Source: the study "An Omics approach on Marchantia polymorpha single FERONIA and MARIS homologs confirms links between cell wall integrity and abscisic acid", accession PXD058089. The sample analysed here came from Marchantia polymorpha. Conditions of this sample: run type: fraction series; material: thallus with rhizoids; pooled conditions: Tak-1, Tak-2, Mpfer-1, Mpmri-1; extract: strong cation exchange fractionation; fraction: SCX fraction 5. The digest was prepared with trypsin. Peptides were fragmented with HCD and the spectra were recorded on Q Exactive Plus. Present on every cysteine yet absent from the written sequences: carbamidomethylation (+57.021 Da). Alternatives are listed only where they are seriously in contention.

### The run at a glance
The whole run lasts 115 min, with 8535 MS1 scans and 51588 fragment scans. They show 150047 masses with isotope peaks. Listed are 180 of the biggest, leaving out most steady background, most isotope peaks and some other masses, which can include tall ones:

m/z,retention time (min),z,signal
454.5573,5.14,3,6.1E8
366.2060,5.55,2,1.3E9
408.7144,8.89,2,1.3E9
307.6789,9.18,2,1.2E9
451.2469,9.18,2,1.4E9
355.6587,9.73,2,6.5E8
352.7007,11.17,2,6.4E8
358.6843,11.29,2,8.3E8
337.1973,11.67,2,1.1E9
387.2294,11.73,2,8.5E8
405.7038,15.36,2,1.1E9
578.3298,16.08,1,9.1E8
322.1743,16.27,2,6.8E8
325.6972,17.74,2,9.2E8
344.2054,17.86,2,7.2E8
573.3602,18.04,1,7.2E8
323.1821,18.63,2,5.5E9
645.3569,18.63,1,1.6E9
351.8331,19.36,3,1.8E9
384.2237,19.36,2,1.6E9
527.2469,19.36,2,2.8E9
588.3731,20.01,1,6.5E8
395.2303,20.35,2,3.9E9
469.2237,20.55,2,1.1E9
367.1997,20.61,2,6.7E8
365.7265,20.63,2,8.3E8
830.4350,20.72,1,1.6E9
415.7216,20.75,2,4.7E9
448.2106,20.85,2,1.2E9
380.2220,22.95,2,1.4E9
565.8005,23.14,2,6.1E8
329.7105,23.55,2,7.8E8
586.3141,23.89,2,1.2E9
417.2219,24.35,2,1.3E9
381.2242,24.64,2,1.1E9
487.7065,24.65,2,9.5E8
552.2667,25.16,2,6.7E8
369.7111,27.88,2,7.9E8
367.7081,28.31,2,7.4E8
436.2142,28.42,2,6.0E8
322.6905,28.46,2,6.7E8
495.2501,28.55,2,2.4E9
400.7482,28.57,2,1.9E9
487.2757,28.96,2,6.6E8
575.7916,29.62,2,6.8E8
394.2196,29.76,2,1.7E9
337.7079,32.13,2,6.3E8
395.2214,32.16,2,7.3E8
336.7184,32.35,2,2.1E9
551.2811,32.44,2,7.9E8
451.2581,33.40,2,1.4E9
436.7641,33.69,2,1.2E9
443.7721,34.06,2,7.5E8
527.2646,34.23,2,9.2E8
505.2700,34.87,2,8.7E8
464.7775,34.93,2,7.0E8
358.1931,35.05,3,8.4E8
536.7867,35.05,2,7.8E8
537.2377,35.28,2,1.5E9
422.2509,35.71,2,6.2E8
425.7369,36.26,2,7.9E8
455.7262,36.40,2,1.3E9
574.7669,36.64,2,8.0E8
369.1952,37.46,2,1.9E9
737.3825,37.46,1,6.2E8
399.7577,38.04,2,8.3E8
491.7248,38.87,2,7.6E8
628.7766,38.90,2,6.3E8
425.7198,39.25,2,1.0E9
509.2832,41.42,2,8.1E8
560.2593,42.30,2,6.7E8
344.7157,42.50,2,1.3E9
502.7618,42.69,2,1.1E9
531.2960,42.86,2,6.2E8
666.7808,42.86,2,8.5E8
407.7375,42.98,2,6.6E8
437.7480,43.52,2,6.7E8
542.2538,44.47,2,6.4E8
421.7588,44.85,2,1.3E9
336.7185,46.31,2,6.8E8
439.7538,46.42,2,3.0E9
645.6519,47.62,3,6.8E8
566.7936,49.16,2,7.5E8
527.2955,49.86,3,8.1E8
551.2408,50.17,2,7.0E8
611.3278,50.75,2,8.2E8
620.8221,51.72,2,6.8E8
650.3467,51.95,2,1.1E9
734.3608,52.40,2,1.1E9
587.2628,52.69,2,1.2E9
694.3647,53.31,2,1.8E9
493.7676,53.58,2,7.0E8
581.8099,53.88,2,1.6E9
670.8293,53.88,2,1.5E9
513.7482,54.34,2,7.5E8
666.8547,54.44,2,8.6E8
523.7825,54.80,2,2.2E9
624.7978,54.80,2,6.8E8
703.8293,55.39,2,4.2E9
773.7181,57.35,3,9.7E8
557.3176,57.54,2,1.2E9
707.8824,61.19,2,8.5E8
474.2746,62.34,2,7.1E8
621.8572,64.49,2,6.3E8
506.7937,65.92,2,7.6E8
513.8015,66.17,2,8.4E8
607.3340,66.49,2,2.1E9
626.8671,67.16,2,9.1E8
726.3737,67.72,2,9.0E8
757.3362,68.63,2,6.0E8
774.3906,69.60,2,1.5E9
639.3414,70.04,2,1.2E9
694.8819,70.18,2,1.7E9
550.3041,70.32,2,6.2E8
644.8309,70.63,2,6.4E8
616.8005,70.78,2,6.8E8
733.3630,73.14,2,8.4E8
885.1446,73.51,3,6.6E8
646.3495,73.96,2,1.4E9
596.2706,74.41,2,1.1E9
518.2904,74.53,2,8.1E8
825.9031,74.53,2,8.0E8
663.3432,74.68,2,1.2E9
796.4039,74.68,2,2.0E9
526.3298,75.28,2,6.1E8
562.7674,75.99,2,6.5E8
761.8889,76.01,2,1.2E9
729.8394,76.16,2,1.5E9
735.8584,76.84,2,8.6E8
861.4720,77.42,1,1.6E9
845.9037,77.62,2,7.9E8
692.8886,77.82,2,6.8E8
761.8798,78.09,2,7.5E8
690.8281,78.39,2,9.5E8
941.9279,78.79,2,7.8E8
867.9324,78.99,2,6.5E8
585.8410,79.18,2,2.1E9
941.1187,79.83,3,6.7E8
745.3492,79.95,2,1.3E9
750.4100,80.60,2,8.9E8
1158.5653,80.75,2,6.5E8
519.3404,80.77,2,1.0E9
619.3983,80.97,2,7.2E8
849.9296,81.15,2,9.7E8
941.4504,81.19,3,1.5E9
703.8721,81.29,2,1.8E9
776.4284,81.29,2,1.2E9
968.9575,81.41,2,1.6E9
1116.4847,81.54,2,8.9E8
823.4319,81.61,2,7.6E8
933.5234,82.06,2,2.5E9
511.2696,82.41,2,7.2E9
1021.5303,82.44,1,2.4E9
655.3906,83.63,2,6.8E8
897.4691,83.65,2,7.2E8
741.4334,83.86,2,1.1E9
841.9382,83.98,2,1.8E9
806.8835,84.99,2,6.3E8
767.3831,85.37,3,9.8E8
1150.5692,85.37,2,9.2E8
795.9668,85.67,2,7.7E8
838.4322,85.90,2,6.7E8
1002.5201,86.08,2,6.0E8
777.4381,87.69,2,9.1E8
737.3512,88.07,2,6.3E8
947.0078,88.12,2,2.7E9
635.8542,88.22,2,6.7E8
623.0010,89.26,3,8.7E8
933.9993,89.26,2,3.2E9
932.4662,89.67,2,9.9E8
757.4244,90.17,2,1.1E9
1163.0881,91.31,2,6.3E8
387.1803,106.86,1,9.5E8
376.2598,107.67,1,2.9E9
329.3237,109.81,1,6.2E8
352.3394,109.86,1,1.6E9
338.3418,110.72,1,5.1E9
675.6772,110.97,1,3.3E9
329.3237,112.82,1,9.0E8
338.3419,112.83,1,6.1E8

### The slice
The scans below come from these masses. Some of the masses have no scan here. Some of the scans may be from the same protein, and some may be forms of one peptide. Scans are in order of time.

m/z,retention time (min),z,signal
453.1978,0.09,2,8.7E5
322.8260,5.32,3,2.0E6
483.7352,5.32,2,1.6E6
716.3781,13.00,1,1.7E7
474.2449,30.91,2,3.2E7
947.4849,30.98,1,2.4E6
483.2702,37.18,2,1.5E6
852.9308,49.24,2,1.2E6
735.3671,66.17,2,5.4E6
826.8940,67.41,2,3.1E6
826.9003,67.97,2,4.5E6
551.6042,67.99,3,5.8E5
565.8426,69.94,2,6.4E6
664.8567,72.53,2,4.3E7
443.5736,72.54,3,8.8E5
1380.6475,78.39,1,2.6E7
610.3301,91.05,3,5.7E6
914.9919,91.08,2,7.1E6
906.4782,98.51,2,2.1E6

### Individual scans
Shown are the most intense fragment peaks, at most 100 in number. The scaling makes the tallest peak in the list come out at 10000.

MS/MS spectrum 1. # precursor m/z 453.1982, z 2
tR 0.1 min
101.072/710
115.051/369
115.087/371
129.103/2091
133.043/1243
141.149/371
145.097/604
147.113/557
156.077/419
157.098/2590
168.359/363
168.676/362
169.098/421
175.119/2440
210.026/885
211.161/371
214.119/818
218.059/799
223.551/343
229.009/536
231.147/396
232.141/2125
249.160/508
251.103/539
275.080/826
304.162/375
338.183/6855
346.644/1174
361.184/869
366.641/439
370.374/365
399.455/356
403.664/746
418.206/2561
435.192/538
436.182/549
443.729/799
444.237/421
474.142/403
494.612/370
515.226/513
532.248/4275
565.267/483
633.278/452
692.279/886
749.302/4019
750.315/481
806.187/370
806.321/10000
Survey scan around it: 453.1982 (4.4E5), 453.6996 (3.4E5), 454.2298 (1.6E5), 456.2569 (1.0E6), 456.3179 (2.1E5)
Ion assignments: y1 +R = 175.119 | y2 +G = 232.141 | y3 +E = 361.184 | y4 +G = 418.206 | y5 +N = 532.248 | y6 +C = 692.279 | y6²⁺ = 346.644 | y7 +G = 749.302 | y8 +G = 806.321 | y8²⁺ = 403.664 | b2 +VG = 157.098 | b3 +G = 214.119 | y5-NH3 = 515.226 | y7-NH3²⁺ = 366.641 | a2 = 129.103 | internal GG = 115.051 | internal GC = 218.059 | internal CN = 275.080 | Imm-C(cam) = 133.043
Candidate peptides:
#1 VGGCNGEGR	0.99

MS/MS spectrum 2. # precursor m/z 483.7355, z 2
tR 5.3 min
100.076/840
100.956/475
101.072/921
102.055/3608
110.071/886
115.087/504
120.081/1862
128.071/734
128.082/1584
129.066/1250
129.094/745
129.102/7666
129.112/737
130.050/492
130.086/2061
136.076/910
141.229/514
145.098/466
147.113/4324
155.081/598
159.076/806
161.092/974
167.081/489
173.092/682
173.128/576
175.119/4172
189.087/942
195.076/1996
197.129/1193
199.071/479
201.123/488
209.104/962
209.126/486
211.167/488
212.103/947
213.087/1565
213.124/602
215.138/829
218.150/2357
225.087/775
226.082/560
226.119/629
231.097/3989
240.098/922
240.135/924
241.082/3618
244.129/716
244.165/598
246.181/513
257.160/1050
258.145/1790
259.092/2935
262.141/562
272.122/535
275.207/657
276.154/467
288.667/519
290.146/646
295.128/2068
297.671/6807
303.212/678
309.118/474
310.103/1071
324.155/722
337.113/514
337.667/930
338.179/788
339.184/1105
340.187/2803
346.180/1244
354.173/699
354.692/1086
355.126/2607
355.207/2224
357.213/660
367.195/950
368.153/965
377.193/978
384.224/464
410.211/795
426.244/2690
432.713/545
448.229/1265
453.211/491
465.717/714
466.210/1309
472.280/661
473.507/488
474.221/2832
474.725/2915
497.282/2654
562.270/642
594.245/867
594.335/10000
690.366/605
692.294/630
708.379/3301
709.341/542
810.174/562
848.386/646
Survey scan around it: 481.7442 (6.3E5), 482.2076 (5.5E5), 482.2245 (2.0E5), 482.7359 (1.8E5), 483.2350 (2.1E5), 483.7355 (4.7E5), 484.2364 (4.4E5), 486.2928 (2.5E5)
Ion assignments: y1 +K = 147.113 | y2 +A = 218.150 | y3 +H = 355.207 | y4 +A = 426.244 | y5 +A = 497.282 | y6 +P = 594.335 | y6²⁺ = 297.671 | y7 +N = 708.379 | y7²⁺ = 354.692 | b2 +EE = 259.092 | y1-H2O = 129.102 | y1-NH3 = 130.086 | y2-NH3 = 201.123 | y3-NH3 = 338.179 | y7-NH3²⁺ = 346.180 | y8-H2O²⁺ = 410.211 | b2-H2O = 241.082 | b3-H2O = 355.126 | b6-H2O = 594.245 | a1 = 102.055 | a2 = 231.097 | parent-H2O²⁺ = 474.725 | internal AH = 209.104 | internal NP = 212.103 | internal PAA = 240.135 | internal PAAH = 377.193 | internal PAAHA = 448.229 | Imm-H = 110.071
Candidate peptides:
#1 EENPAAHAK	0.99

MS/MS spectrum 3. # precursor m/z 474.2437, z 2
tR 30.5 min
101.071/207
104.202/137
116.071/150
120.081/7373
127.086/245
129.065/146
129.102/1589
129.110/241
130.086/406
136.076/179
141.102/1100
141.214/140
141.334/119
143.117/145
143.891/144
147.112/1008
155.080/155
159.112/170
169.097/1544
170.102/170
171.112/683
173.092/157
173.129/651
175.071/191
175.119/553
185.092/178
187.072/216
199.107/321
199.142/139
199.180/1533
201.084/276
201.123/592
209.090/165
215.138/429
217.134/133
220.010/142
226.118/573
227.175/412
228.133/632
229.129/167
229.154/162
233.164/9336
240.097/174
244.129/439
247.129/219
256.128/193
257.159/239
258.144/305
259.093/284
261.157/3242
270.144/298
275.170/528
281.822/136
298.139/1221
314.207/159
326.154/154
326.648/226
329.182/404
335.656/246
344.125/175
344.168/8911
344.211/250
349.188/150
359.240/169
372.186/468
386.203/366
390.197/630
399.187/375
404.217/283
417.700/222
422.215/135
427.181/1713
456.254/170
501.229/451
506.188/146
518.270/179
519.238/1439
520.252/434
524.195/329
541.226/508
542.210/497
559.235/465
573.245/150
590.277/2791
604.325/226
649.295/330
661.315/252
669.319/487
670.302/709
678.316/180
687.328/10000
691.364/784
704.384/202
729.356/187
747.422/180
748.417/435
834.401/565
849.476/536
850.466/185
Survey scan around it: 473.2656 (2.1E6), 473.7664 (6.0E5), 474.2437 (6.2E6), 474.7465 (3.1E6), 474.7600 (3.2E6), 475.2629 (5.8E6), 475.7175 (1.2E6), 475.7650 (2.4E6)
Ion assignments: y1 +K = 147.112 | y3 +EN = 390.197 | y4 +E = 519.238 | y5 +A = 590.277 | y6²⁺ +P = 344.168 | y7 +F = 834.401 | y7²⁺ = 417.700 | b2 +IF = 261.157 | b6 = 687.328 | y1-H2O = 129.102 | y1-NH3 = 130.086 | y2-NH3 = 244.129 | y3-H2O = 372.186 | y4-H2O = 501.229 | y5-NH3 = 573.245 | y6-NH3 = 670.302 | y6-NH3²⁺ = 335.656 | b6-H2O = 669.319 | a2 = 233.164 | internal PA-CO = 141.102 | internal PA = 169.097 | internal AE-CO = 173.092 | internal AE = 201.084 | internal EE = 259.093 | internal PAE = 298.139 | internal PAEE = 427.181 | internal PAEEN = 541.226 | Imm-F = 120.081 | internal PA M+1 = 170.102
Candidate peptides:
#1 IFPAEENK	0.99

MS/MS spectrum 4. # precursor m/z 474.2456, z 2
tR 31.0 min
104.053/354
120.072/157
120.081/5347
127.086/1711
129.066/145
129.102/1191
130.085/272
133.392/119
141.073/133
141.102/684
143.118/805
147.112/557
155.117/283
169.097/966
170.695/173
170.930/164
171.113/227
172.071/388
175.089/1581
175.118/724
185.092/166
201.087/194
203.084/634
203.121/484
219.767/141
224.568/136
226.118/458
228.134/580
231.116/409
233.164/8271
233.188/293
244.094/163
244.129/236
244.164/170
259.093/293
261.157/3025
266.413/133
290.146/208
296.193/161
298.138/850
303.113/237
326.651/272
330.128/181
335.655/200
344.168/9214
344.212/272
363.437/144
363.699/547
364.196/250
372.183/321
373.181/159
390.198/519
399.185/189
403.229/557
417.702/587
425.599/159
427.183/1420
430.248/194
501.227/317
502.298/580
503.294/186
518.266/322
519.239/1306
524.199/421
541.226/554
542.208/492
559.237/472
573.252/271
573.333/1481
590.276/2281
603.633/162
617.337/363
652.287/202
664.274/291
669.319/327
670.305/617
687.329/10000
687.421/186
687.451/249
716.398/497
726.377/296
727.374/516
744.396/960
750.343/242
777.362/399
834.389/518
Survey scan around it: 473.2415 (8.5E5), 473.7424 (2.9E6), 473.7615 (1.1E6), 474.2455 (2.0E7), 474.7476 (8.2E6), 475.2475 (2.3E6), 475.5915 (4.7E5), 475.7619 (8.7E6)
The same precursor as scan 3. Recurring here: that scan's b6, y1, y3, y4, y5, y6²⁺, y7 and y7²⁺.
Ion assignments: y1 +K = 147.112 | y3 +EN = 390.198 | y4 +E = 519.239 | y5 +A = 590.276 | y6²⁺ +P = 344.168 | y7 +F = 834.389 | y7²⁺ = 417.702 | b2 +IF = 261.157 | b6 = 687.329 | y1-H2O = 129.102 | y1-NH3 = 130.085 | y2-NH3 = 244.129 | y3-H2O = 372.183 | y4-H2O = 501.227 | y5-NH3 = 573.252 | y6-NH3 = 670.305 | y6-NH3²⁺ = 335.655 | b6-H2O = 669.319 | a2 = 233.164 | internal PA-CO = 141.102 | internal PA = 169.097 | internal AE = 201.087 | internal EN = 244.094 | internal EE = 259.093 | internal PAE = 298.138 | internal AEE = 330.128 | internal PAEE = 427.183 | internal PAEEN = 541.226 | Imm-F = 120.081
Candidate peptides:
#1 IFPAEENK	0.99

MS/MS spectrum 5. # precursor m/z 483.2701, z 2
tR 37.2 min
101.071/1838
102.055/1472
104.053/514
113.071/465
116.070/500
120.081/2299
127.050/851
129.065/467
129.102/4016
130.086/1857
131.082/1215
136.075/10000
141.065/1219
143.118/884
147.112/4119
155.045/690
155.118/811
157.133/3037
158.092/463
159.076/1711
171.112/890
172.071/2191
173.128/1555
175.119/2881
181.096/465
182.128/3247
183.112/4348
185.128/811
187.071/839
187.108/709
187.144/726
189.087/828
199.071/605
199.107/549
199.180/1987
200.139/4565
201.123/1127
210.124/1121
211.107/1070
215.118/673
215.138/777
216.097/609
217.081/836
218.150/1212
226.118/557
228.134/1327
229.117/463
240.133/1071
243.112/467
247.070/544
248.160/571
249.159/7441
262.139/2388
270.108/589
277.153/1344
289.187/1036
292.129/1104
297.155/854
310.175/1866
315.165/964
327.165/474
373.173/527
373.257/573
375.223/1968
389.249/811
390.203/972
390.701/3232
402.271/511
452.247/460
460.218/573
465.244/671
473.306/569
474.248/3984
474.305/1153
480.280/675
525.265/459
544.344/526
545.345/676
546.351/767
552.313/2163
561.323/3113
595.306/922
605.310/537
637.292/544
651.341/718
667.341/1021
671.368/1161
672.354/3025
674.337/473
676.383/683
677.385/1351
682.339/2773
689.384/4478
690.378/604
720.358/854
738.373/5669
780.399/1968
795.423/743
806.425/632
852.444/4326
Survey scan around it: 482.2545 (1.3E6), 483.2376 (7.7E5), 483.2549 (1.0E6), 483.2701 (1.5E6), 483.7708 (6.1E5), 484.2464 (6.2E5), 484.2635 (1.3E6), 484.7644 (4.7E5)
Ion assignments: y1 +K = 147.112 | y2 +D = 262.139 | y3 +I = 375.223 | y5 +SV = 561.323 | y6 +Q = 689.384 | y7 +Y = 852.444 | b2 +IY = 277.153 | y1-H2O = 129.102 | y1-NH3 = 130.086 | y6-H2O = 671.368 | y6-NH3 = 672.354 | a2 = 249.159 | internal QSV-H2O = 297.155 | internal QSV = 315.165 | Imm-Q = 101.071 | Imm-Y = 136.075
Candidate peptides:
#1 IYQSVIDK	0.95
Likely interfering peptide: QVADYTIR [z=2] - y1 = 175.119 | b2 = 228.134 | y3 = 389.249 | y4 = 552.313 | y5 = 667.341 | y6 = 738.373

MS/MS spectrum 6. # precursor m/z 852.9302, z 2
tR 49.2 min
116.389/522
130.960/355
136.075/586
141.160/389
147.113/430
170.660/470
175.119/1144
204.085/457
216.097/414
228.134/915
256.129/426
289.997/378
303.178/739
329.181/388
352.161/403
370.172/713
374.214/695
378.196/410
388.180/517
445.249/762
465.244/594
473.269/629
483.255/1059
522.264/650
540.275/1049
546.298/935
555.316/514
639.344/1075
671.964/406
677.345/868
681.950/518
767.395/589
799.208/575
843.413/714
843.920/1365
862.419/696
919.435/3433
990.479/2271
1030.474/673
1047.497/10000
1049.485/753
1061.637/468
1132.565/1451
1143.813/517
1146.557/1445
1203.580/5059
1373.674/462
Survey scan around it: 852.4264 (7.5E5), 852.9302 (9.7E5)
Ion assignments: y1 +R = 175.119 | y2 +Q = 303.178 | y3 +A = 374.214 | y4 +A = 445.249 | y5 +T = 546.298 | y6 +M = 677.345 | y8 +GQ = 862.419 | y9 +G = 919.435 | y10 +A = 990.479 | y11 +G = 1047.497 | y12 +V = 1146.557 | y13 +G = 1203.580 | y15 +GL = 1373.674 | b5 = 388.180 | y11-NH3 = 1030.474 | b3-H2O = 256.129 | b5-H2O = 370.172 | b6-H2O = 483.255 | b7-H2O = 540.275 | b8-H2O = 639.344 | b10-H2O = 767.395 | parent-H2O²⁺ = 843.413 | parent-NH3²⁺ = 843.920 | internal TGG = 216.097 | internal GGL = 228.134 | internal TGGL = 329.181
Candidate peptides:
#1 ATTGGLGVGAGGQMTAAQR with an M+1 precursor	0.99

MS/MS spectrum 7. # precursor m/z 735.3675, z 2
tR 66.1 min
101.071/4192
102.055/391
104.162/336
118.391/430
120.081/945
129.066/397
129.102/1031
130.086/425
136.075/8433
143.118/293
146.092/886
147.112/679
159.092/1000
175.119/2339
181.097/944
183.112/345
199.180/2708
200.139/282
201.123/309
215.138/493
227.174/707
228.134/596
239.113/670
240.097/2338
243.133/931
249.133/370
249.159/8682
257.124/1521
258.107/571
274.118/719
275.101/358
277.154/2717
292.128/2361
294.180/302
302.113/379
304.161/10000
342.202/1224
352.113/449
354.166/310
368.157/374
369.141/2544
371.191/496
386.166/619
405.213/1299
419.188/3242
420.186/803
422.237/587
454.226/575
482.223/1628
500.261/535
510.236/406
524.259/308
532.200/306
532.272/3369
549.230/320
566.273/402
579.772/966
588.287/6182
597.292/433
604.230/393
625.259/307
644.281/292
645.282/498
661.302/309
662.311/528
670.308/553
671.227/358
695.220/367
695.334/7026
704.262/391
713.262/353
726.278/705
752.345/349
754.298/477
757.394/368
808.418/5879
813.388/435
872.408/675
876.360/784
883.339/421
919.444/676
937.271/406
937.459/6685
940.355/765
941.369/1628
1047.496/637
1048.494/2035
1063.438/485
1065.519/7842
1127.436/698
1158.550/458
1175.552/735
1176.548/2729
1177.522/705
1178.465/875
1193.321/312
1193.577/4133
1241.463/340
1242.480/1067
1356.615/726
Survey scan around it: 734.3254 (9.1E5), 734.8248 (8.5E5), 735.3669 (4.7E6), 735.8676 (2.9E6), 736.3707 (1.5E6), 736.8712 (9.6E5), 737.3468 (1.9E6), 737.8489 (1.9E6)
Ion assignments: y1 +R = 175.119 | y2 +E = 304.161 | y3 +D = 419.188 | y4 +I = 532.272 | y5 +Y = 695.334 | y6 +L = 808.418 | y7 +E = 937.459 | y8 +Q = 1065.519 | y9 +Q = 1193.577 | y9²⁺ = 597.292 | b2 +LY = 277.154 | b3 +Q = 405.213 | b5 +QE = 662.311 | y7-H2O = 919.444 | y8-NH3 = 1048.494 | y8-H2O²⁺ = 524.259 | y9-NH3 = 1176.548 | y9-H2O²⁺ = 588.287 | y10-NH3²⁺ = 670.308 | b5-NH3 = 645.282 | a2 = 249.159 | internal EL-CO = 215.138 | internal QE-H2O = 240.097 | internal EL = 243.133 | internal QQ = 257.124 | internal QE = 258.107 | internal YQ = 292.128 | internal QQE-H2O = 368.157 | internal QEL = 371.191 | internal QQE = 386.166 | internal YQQ = 420.186 | internal YQQE = 549.230 | Imm-Q = 101.071 | Imm-E = 102.055 | Imm-Y = 136.075
Candidate peptides:
#1 LYQQELYIDER	0.99

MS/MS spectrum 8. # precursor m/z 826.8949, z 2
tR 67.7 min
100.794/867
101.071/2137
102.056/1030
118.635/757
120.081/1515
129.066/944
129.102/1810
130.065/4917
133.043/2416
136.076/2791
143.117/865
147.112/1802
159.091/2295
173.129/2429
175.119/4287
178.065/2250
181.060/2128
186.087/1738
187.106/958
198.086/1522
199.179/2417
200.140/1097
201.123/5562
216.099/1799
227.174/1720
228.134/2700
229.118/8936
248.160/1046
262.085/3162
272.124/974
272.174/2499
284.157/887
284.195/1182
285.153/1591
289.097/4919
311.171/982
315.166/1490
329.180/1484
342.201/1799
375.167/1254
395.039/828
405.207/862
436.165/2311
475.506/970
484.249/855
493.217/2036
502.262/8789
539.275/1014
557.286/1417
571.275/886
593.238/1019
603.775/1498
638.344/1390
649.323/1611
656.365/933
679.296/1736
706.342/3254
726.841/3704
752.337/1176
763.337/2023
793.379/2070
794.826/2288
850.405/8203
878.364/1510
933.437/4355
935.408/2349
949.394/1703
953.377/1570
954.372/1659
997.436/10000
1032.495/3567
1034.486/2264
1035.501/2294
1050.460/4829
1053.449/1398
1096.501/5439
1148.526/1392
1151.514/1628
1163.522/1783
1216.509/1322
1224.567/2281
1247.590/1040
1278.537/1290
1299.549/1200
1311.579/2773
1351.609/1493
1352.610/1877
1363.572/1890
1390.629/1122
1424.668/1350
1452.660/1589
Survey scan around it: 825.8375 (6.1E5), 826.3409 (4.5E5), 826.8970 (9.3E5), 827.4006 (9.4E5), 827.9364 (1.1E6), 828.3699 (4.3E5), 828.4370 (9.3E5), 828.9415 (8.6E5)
Ion assignments: y1 +R = 175.119 | y3 +TE = 405.207 | y4 +P = 502.262 | y5 +F = 649.323 | y6 +G = 706.342 | y7 +S = 793.379 | y8 +G = 850.405 | y9 +M(+15.99) = 997.436 | y10 +V = 1096.501 | y11 +Q = 1224.567 | y12 +S = 1311.579 | y13 +L = 1424.668 | b2 +VE = 229.118 | b3 +L = 342.201 | b5 +SQ = 557.286 | b6 +V = 656.365 | y4-H2O = 484.249 | y9-CH4SO = 933.437 | y11-H2O²⁺ = 603.775 | y12-CH4SO = 1247.590 | b5-H2O = 539.275 | b6-H2O = 638.344 | a2 = 201.123 | internal LSQ-H2O = 311.171 | internal SQV = 315.166 | internal LSQ = 329.180 | internal QVM(+15.99) = 375.167 | Imm-Q = 101.071 | Imm-E = 102.056 | Imm-F = 120.081
Candidate peptides:
#1 VELSQVM(+15.99)GSGFPTER	0.90

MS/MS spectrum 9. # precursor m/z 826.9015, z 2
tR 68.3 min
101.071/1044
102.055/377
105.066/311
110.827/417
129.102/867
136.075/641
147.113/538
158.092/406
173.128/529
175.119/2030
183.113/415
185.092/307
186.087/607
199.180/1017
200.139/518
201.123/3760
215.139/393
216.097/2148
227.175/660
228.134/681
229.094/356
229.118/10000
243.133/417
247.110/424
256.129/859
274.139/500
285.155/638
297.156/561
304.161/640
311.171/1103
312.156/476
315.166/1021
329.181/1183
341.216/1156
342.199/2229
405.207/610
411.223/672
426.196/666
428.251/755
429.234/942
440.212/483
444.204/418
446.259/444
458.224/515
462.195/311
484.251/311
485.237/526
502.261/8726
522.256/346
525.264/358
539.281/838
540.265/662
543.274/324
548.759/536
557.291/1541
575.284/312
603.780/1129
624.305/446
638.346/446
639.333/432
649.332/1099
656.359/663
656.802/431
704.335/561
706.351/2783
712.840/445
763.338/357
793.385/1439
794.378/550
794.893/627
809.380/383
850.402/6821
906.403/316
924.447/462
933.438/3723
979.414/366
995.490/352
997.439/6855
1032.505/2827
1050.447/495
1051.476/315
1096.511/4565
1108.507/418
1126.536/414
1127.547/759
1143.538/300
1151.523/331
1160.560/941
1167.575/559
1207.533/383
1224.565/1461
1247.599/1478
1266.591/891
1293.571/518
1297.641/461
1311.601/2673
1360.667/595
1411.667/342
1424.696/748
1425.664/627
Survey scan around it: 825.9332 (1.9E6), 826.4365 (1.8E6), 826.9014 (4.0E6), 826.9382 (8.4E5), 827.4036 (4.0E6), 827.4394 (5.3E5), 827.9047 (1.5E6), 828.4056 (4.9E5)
The same precursor as scan 8. Shared peaks include scan 8's y6, y7, y8, y9, y10, y11, y12 and y13.
Ion assignments: y1 +R = 175.119 | y2 +E = 304.161 | y3 +T = 405.207 | y4 +P = 502.261 | y5 +F = 649.332 | y6 +G = 706.351 | y7 +S = 793.385 | y8 +G = 850.402 | y9 +M(+15.99) = 997.439 | y10 +V = 1096.511 | y10²⁺ = 548.759 | y11 +Q = 1224.565 | y12 +S = 1311.601 | y13 +L = 1424.696 | y13²⁺ = 712.840 | b2 +VE = 229.118 | b3 +L = 342.199 | b4 +S = 429.234 | b5 +Q = 557.291 | b6 +V = 656.359 | b11 = 1151.523 | y1-NH3 = 158.092 | y4-H2O = 484.251 | y4-NH3 = 485.237 | y9-CH4SO = 933.438 | y10-CH4SO = 1032.505 | y11-CH4SO = 1160.560 | y11-NH3 = 1207.533 | y11-H2O²⁺ = 603.780 | y12-CH4SO = 1247.599 | y12-H2O = 1293.571 | y13-NH3²⁺ = 704.335 | b4-H2O = 411.223 | b5-H2O = 539.281 | b5-NH3 = 540.265 | b6-H2O = 638.346 | b6-NH3 = 639.333 | a2 = 201.123 | internal QV-CO = 200.139 | internal EL-CO = 215.139 | internal SQ = 216.097 | internal QV = 228.134 | internal EL = 243.133 | internal VM(+15.99) = 247.110 | internal SQV-H2O = 297.156 | internal LSQ-H2O = 311.171 | internal SQV = 315.166 | internal LSQ = 329.181 | internal LSQV = 428.251 | internal ELSQ = 458.224 | Imm-Q = 101.071 | Imm-E = 102.055
Candidate peptides:
#1 VELSQVM(+15.99)GSGFPTER	0.99

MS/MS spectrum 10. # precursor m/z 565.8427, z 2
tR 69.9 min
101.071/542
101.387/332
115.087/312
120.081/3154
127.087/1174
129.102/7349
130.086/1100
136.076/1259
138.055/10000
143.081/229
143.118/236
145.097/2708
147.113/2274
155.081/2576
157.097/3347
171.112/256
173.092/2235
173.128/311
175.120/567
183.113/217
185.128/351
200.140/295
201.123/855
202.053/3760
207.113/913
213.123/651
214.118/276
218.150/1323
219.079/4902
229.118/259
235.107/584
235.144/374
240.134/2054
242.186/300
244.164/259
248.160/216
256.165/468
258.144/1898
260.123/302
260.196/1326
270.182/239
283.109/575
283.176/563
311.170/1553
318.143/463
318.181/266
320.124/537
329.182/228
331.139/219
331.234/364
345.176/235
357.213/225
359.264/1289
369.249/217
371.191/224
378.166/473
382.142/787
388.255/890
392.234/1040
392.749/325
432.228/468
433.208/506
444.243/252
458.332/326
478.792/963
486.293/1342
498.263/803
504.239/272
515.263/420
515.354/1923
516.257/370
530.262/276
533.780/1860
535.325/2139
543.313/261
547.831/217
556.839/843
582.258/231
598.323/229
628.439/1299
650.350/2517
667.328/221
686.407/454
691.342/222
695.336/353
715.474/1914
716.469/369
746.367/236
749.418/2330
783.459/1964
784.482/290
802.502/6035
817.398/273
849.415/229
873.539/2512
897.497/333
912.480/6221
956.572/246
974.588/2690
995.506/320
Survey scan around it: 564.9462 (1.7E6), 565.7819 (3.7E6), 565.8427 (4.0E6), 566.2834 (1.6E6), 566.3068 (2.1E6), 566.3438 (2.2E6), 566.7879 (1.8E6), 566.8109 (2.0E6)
Ion assignments: y1 +K = 147.113 | y2 +L = 260.196 | y3 +V = 359.264 | y4 +V = 458.332 | y5 +G = 515.354 | y6 +I = 628.439 | y7 +S = 715.474 | y8 +S = 802.502 | y9 +A = 873.539 | y10 +T = 974.588 | b2 +GV = 157.097 | b3 +T = 258.144 | b4 +A = 329.182 | y1-NH3 = 130.086 | y2-H2O = 242.186 | y8-H2O²⁺ = 392.749 | y10-H2O = 956.572 | y10-H2O²⁺ = 478.792 | b3-H2O = 240.134 | b4-H2O = 311.170 | b7-H2O = 598.323 | a2 = 129.102 | parent-H2O²⁺ = 556.839 | internal GVV = 256.165 | internal TAS = 260.123 | internal IGV = 270.182 | internal SSIG = 345.176 | internal SIGV = 357.213 | internal IGVV = 369.249
Candidate peptides:
#1 GVTASSIGVVLK	0.99
Likely interfering peptide: FSNPSLPELK [z=2] - b2 = 235.107 | y4 = 486.293 | y6 = 686.407 | y7 = 783.459 | y8 = 897.497

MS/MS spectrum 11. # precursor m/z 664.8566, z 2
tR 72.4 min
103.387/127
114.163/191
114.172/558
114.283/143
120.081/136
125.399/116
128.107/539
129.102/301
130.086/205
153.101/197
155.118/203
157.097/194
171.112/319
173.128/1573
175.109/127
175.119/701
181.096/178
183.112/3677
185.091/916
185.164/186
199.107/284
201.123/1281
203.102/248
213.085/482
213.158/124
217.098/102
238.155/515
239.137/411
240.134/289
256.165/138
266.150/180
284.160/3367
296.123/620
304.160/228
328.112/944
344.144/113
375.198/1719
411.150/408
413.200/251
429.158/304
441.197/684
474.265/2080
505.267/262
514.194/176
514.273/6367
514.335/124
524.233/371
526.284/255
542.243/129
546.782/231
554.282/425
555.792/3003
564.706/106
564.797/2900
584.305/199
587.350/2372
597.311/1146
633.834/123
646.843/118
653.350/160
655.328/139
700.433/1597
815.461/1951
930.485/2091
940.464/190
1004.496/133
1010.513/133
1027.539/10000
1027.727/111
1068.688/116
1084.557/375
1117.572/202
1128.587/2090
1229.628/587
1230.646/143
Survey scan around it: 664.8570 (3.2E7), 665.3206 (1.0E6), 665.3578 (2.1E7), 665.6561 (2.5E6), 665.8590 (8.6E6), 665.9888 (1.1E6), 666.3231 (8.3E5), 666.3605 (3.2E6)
Ion assignments: y1 +R = 175.119 | y2 +E = 304.160 | y3 +A = 375.198 | y4 +V = 474.265 | y5 +L = 587.350 | y6 +L = 700.433 | y7 +D = 815.461 | y8 +D = 930.485 | y9 +P = 1027.539 | y9²⁺ = 514.273 | y10 +T = 1128.587 | y10²⁺ = 564.797 | y11 +T = 1229.628 | b2 +VT = 201.123 | y9-NH3 = 1010.513 | y9-H2O²⁺ = 505.267 | y10-H2O²⁺ = 555.792 | b2-H2O = 183.112 | b3-H2O = 284.160 | a2 = 173.128 | internal VA = 171.112 | internal TT-CO = 175.109 | internal TP-H2O = 181.096 | internal PD-CO = 185.091 | internal LV-CO = 185.164 | internal TP = 199.107 | internal TT = 203.102 | internal PD = 213.085 | internal LV = 213.158 | internal PDD = 328.112 | internal DDL = 344.144 | internal TPDD = 429.158 | internal PDDL = 441.197 | internal PDDLL = 554.282 | internal PDDLLV = 653.350
Candidate peptides:
#1 VTTPDDLLVAER	0.99

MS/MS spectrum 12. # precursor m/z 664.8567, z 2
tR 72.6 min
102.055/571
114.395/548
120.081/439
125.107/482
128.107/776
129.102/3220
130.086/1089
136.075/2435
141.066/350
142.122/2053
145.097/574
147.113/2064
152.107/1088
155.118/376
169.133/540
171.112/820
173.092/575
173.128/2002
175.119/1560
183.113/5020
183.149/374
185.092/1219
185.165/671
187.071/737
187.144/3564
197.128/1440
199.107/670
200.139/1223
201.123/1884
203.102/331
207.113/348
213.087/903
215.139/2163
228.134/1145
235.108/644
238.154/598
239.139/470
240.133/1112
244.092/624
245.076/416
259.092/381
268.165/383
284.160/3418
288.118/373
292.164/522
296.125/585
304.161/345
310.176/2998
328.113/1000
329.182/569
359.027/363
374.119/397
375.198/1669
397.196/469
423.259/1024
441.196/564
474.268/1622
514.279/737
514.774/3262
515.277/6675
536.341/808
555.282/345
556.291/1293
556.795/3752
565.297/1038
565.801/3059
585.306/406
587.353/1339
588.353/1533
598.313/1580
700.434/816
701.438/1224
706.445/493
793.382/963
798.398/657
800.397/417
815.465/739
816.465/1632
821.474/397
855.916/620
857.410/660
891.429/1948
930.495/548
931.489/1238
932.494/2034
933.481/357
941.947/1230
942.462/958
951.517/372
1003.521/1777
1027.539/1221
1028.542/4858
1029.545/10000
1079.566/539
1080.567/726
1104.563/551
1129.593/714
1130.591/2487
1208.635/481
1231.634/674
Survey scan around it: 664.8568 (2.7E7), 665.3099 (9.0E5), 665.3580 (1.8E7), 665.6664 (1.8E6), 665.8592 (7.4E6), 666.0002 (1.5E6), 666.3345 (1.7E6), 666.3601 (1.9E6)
The same precursor as scan 11 and at about the same time. Recurring here: that scan's y3, y4, y5, y6, y7, y8, y9 and y9²⁺.
Ion assignments: y1 +R = 175.119 | y2 +E = 304.161 | y3 +A = 375.198 | y4 +V = 474.268 | y5 +L = 587.353 | y6 +L = 700.434 | y7 +D = 815.465 | y8 +D = 930.495 | y9 +P = 1027.539 | y9²⁺ = 514.279 | b2 +VT = 201.123 | y10-NH3²⁺ = 556.291 | b2-H2O = 183.113 | b3-H2O = 284.160 | a2 = 173.128 | Imm-E = 102.055
Candidate peptides:
#1 VTTPDDLLVAER	0.99
Likely interfering peptide: LTADEEEKEEDAVLLYK [z=3] - y1 = 147.113 | b2 = 215.139 | y2 = 310.176 | y3 = 423.259 | y4 = 536.341 | y7 = 821.474 | y9 = 1079.566

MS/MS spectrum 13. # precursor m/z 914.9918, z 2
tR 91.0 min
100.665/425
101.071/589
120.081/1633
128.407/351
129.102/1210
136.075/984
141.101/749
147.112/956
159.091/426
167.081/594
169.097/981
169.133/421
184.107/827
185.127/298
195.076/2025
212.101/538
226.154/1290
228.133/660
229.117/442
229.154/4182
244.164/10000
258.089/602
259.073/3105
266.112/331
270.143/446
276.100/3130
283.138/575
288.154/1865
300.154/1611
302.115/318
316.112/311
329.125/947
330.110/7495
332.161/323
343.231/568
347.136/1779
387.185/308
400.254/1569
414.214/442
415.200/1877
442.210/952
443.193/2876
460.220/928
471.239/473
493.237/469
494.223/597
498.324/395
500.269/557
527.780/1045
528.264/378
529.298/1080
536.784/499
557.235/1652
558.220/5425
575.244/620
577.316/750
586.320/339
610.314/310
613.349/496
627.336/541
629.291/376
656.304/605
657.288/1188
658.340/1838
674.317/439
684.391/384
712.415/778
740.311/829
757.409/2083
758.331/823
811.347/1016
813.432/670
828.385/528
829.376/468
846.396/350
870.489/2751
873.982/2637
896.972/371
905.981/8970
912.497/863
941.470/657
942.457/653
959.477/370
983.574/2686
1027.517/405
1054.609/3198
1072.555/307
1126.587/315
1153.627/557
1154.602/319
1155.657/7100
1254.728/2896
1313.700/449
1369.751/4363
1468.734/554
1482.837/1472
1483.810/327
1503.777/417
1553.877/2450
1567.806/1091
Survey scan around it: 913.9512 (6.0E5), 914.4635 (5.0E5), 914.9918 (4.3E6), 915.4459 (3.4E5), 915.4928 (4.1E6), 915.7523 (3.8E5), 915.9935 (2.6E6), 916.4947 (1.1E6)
Ion assignments: y1 +K = 147.112 | y2 +P = 244.164 | y3 +V = 343.231 | y4 +G = 400.254 | y5 +E = 529.298 | y6 +E = 658.340 | y7 +V = 757.409 | y8 +L = 870.489 | y9 +L = 983.574 | y10 +A = 1054.609 | y11 +T = 1155.657 | y12 +V = 1254.728 | y13 +D = 1369.751 | y14 +L = 1482.837 | y15 +A = 1553.877 | b2 +QM(+15.99) = 276.100 | b3 +A = 347.136 | b4 +L = 460.220 | b5 +D = 575.244 | b6 +V = 674.317 | b8 +TA = 846.396 | b9 +L = 959.477 | b10 +L = 1072.555 | y1-H2O = 129.102 | y2-H2O = 226.154 | b2-CH4SO = 212.101 | b2-H2O = 258.089 | b2-NH3 = 259.073 | b3-CH4SO = 283.138 | b3-H2O = 329.125 | b3-NH3 = 330.110 | b4-H2O = 442.210 | b4-NH3 = 443.193 | b5-H2O = 557.235 | b5-NH3 = 558.220 | b6-CH4SO = 610.314 | b6-H2O = 656.304 | b6-NH3 = 657.288 | b7-NH3 = 758.331 | b8-H2O = 828.385 | b8-NH3 = 829.376 | b9-H2O = 941.470 | b9-NH3 = 942.457 | b11-H2O = 1153.627 | b11-NH3 = 1154.602 | b14-H2O = 1468.734 | b15-H2O = 1567.806 | a1 = 101.071 | parent-H2O²⁺ = 905.981 | internal AL = 185.127 | internal LD = 229.117 | internal ALD = 300.154 | internal EEG = 316.112 | internal M(+15.99)AL = 332.161 | internal DVTA = 387.185 | internal LVEE = 471.239
Candidate peptides:
#1 QM(+15.99)ALDVTALLVEEGVPK	0.99

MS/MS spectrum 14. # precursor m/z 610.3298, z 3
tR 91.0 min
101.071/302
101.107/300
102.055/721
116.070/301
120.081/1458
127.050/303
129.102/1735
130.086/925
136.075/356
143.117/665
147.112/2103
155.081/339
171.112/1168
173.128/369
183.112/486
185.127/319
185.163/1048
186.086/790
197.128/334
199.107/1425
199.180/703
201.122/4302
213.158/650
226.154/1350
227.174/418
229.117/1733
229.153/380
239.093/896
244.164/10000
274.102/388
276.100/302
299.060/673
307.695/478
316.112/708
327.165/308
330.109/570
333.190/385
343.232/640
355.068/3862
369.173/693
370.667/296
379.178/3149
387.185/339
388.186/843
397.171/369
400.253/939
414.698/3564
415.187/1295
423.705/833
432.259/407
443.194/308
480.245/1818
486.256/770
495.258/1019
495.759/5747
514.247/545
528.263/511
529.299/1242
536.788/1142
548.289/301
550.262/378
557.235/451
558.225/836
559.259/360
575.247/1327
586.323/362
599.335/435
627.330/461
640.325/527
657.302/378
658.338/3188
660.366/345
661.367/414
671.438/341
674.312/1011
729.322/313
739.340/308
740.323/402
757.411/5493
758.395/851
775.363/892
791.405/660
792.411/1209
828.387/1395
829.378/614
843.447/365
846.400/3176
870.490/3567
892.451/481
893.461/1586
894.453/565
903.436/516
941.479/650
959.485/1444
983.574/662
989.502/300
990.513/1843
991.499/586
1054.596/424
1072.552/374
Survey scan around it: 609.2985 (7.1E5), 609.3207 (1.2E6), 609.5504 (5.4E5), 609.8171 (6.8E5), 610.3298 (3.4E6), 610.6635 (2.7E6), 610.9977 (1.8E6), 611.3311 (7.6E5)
The same neutral mass as scan 13, at another charge and at about the same time. Recurring here: that scan's y2, y3, y4, y5, y6, y7, y8 and y9.
Ion assignments: y1 +K = 147.112 | y2 +P = 244.164 | y3 +V = 343.232 | y4 +G = 400.253 | y5 +E = 529.299 | y6 +E = 658.338 | y7 +V = 757.411 | y8 +L = 870.490 | y9 +L = 983.574 | b2 +QM(+15.99) = 276.100 | b5 +ALD = 575.247 | b6 +V = 674.312 | b7 +T = 775.363 | b8 +A = 846.400 | b9 +L = 959.485 | y1-H2O = 129.102 | y1-NH3 = 130.086 | y2-H2O = 226.154 | y6-H2O = 640.325 | b3-NH3 = 330.109 | b4-NH3 = 443.194 | b5-H2O = 557.235 | b5-NH3 = 558.225 | b8-H2O = 828.387 | b8-NH3 = 829.378 | b9-H2O = 941.479 | a1 = 101.071 | internal EEG = 316.112 | internal DVTA = 387.185 | Imm-K = 101.107 | Imm-E = 102.055
Candidate peptides:
#1 QM(+15.99)ALDVTALLVEEGVPK	0.99

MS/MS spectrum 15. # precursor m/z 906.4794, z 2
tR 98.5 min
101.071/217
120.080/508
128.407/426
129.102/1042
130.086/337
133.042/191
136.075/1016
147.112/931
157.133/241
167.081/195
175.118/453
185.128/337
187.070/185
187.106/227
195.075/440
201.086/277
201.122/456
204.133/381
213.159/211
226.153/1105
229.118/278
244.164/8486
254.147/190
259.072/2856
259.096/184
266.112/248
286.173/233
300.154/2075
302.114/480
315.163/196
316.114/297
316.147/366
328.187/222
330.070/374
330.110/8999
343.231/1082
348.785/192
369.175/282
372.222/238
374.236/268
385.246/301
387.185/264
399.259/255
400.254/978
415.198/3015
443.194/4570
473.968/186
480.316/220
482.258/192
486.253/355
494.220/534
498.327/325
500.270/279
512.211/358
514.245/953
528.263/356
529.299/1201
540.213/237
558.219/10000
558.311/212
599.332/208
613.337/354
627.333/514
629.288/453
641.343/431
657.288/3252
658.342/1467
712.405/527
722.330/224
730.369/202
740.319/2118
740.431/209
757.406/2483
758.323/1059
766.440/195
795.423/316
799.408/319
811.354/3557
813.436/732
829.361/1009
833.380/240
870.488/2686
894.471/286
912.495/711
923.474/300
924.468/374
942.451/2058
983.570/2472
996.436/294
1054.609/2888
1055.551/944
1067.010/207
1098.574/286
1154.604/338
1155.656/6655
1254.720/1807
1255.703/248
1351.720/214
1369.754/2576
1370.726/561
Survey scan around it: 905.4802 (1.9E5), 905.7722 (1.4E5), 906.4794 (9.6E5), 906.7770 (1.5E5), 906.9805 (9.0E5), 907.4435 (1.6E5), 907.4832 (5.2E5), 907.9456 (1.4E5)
Against scan 14, this peptide measures about 17.02 Da lighter. Shared peaks include that scan's y2, y3, y4, y5, y6, y7, y8 and y9. Shifted by that mass: that scan's b2 to 259.072, b5 to 558.219, b6 to 657.288, b9 to 942.451.
Ion assignments: y1 +K = 147.112 | y2 +P = 244.164 | y3 +V = 343.231 | y4 +G = 400.254 | y5 +E = 529.299 | y6 +E = 658.342 | y7 +V = 757.406 | y8 +L = 870.488 | y9 +L = 983.570 | y10 +A = 1054.609 | y11 +T = 1155.656 | y12 +V = 1254.720 | y13 +D = 1369.754 | b2 +(-17.03)-QM(+15.99) = 259.072 | b3 +A = 330.110 | b4 +L = 443.194 | b5 +D = 558.219 | b6 +V = 657.288 | b9 +TAL = 942.451 | b11 +LV = 1154.604 | y1-H2O = 129.102 | y1-NH3 = 130.086 | y2-H2O = 226.153 | b2-CH4SO = 195.075 | b3-CH4SO = 266.112 | b5-CH4SO = 494.220 | b5-H2O = 540.213 | b7-H2O = 740.319 | b8-H2O = 811.354 | a3 = 302.114 | a4 = 415.198 | a6 = 629.288 | internal AL-CO = 157.133 | internal AL = 185.128 | internal EG = 187.070 | internal VT = 201.122 | internal LV = 213.159 | internal LD = 229.118 | internal GVP = 254.147 | internal TAL = 286.173 | internal ALD = 300.154 | internal EEG = 316.114 | internal DVT = 316.147 | internal LDV = 328.187 | internal DVTA = 387.185 | internal TALL = 399.259 | Imm-Q = 101.071
Candidate peptides:
#1 (-17.03)-QM(+15.99)ALDVTALLVEEGVPK	0.99

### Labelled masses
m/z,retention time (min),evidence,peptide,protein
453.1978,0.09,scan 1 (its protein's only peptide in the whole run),VGGCNGEGR,Uncharacterized protein (A0A176VPW9) (rests on one peptide)
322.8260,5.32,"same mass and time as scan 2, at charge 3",EENPAAHAK,CTP synthase (A0A176VDH8)
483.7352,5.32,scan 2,EENPAAHAK,CTP synthase (A0A176VDH8)
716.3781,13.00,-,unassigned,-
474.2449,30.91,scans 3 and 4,IFPAEENK,FAD-binding FR-type domain-containing protein (A0A176VQE3)
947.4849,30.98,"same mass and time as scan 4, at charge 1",IFPAEENK,FAD-binding FR-type domain-containing protein (A0A176VQE3)
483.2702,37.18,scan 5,IYQSVIDK,CTP synthase (A0A176VDH8)
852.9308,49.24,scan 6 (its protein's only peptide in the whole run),ATTGGLGVGAGGQMTAAQR with an M+1 precursor,G-patch domain-containing protein (A0A176VXN3) (rests on one peptide)
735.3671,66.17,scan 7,LYQQELYIDER,CTP synthase (A0A176VDH8)
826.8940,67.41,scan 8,VELSQVM(+15.99)GSGFPTER,FAD-binding FR-type domain-containing protein (A0A176VQE3)
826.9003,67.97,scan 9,VELSQVM(+15.99)GSGFPTER,FAD-binding FR-type domain-containing protein (A0A176VQE3)
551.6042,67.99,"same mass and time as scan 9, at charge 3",VELSQVM(+15.99)GSGFPTER,FAD-binding FR-type domain-containing protein (A0A176VQE3)
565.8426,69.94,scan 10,GVTASSIGVVLK,CTP synthase (A0A176VDH8)
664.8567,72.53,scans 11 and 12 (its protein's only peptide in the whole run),VTTPDDLLVAER,"2-C-methyl-D-erythritol 4-phosphate cytidylyltransferase, chloroplastic (A0AAF6AY45) (rests on one peptide)"
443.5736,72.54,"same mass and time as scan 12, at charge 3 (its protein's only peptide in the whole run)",VTTPDDLLVAER,"2-C-methyl-D-erythritol 4-phosphate cytidylyltransferase, chloroplastic (A0AAF6AY45) (rests on one peptide)"
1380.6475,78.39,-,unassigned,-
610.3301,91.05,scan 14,QM(+15.99)ALDVTALLVEEGVPK,FAD-binding FR-type domain-containing protein (A0A176VQE3)
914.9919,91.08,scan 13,QM(+15.99)ALDVTALLVEEGVPK,FAD-binding FR-type domain-containing protein (A0A176VQE3)
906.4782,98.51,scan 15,(-17.03)-QM(+15.99)ALDVTALLVEEGVPK,FAD-binding FR-type domain-containing protein (A0A176VQE3)

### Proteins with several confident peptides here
- Scans 2, 5, 7 and 10: 4 peptides of CTP synthase (AXG93_1923s1840, A0A176VDH8). These scans cover residues 17-28, 93-100, 349-357 and 468-478 of its 684 residues.
- Scans 3, 4, 8, 9, 13, 14 and 15: 3 peptides of FAD-binding FR-type domain-containing protein (AXG93_3271s1280, A0A176VQE3). These scans cover residues 187-209 and 310-326 of its 333 residues.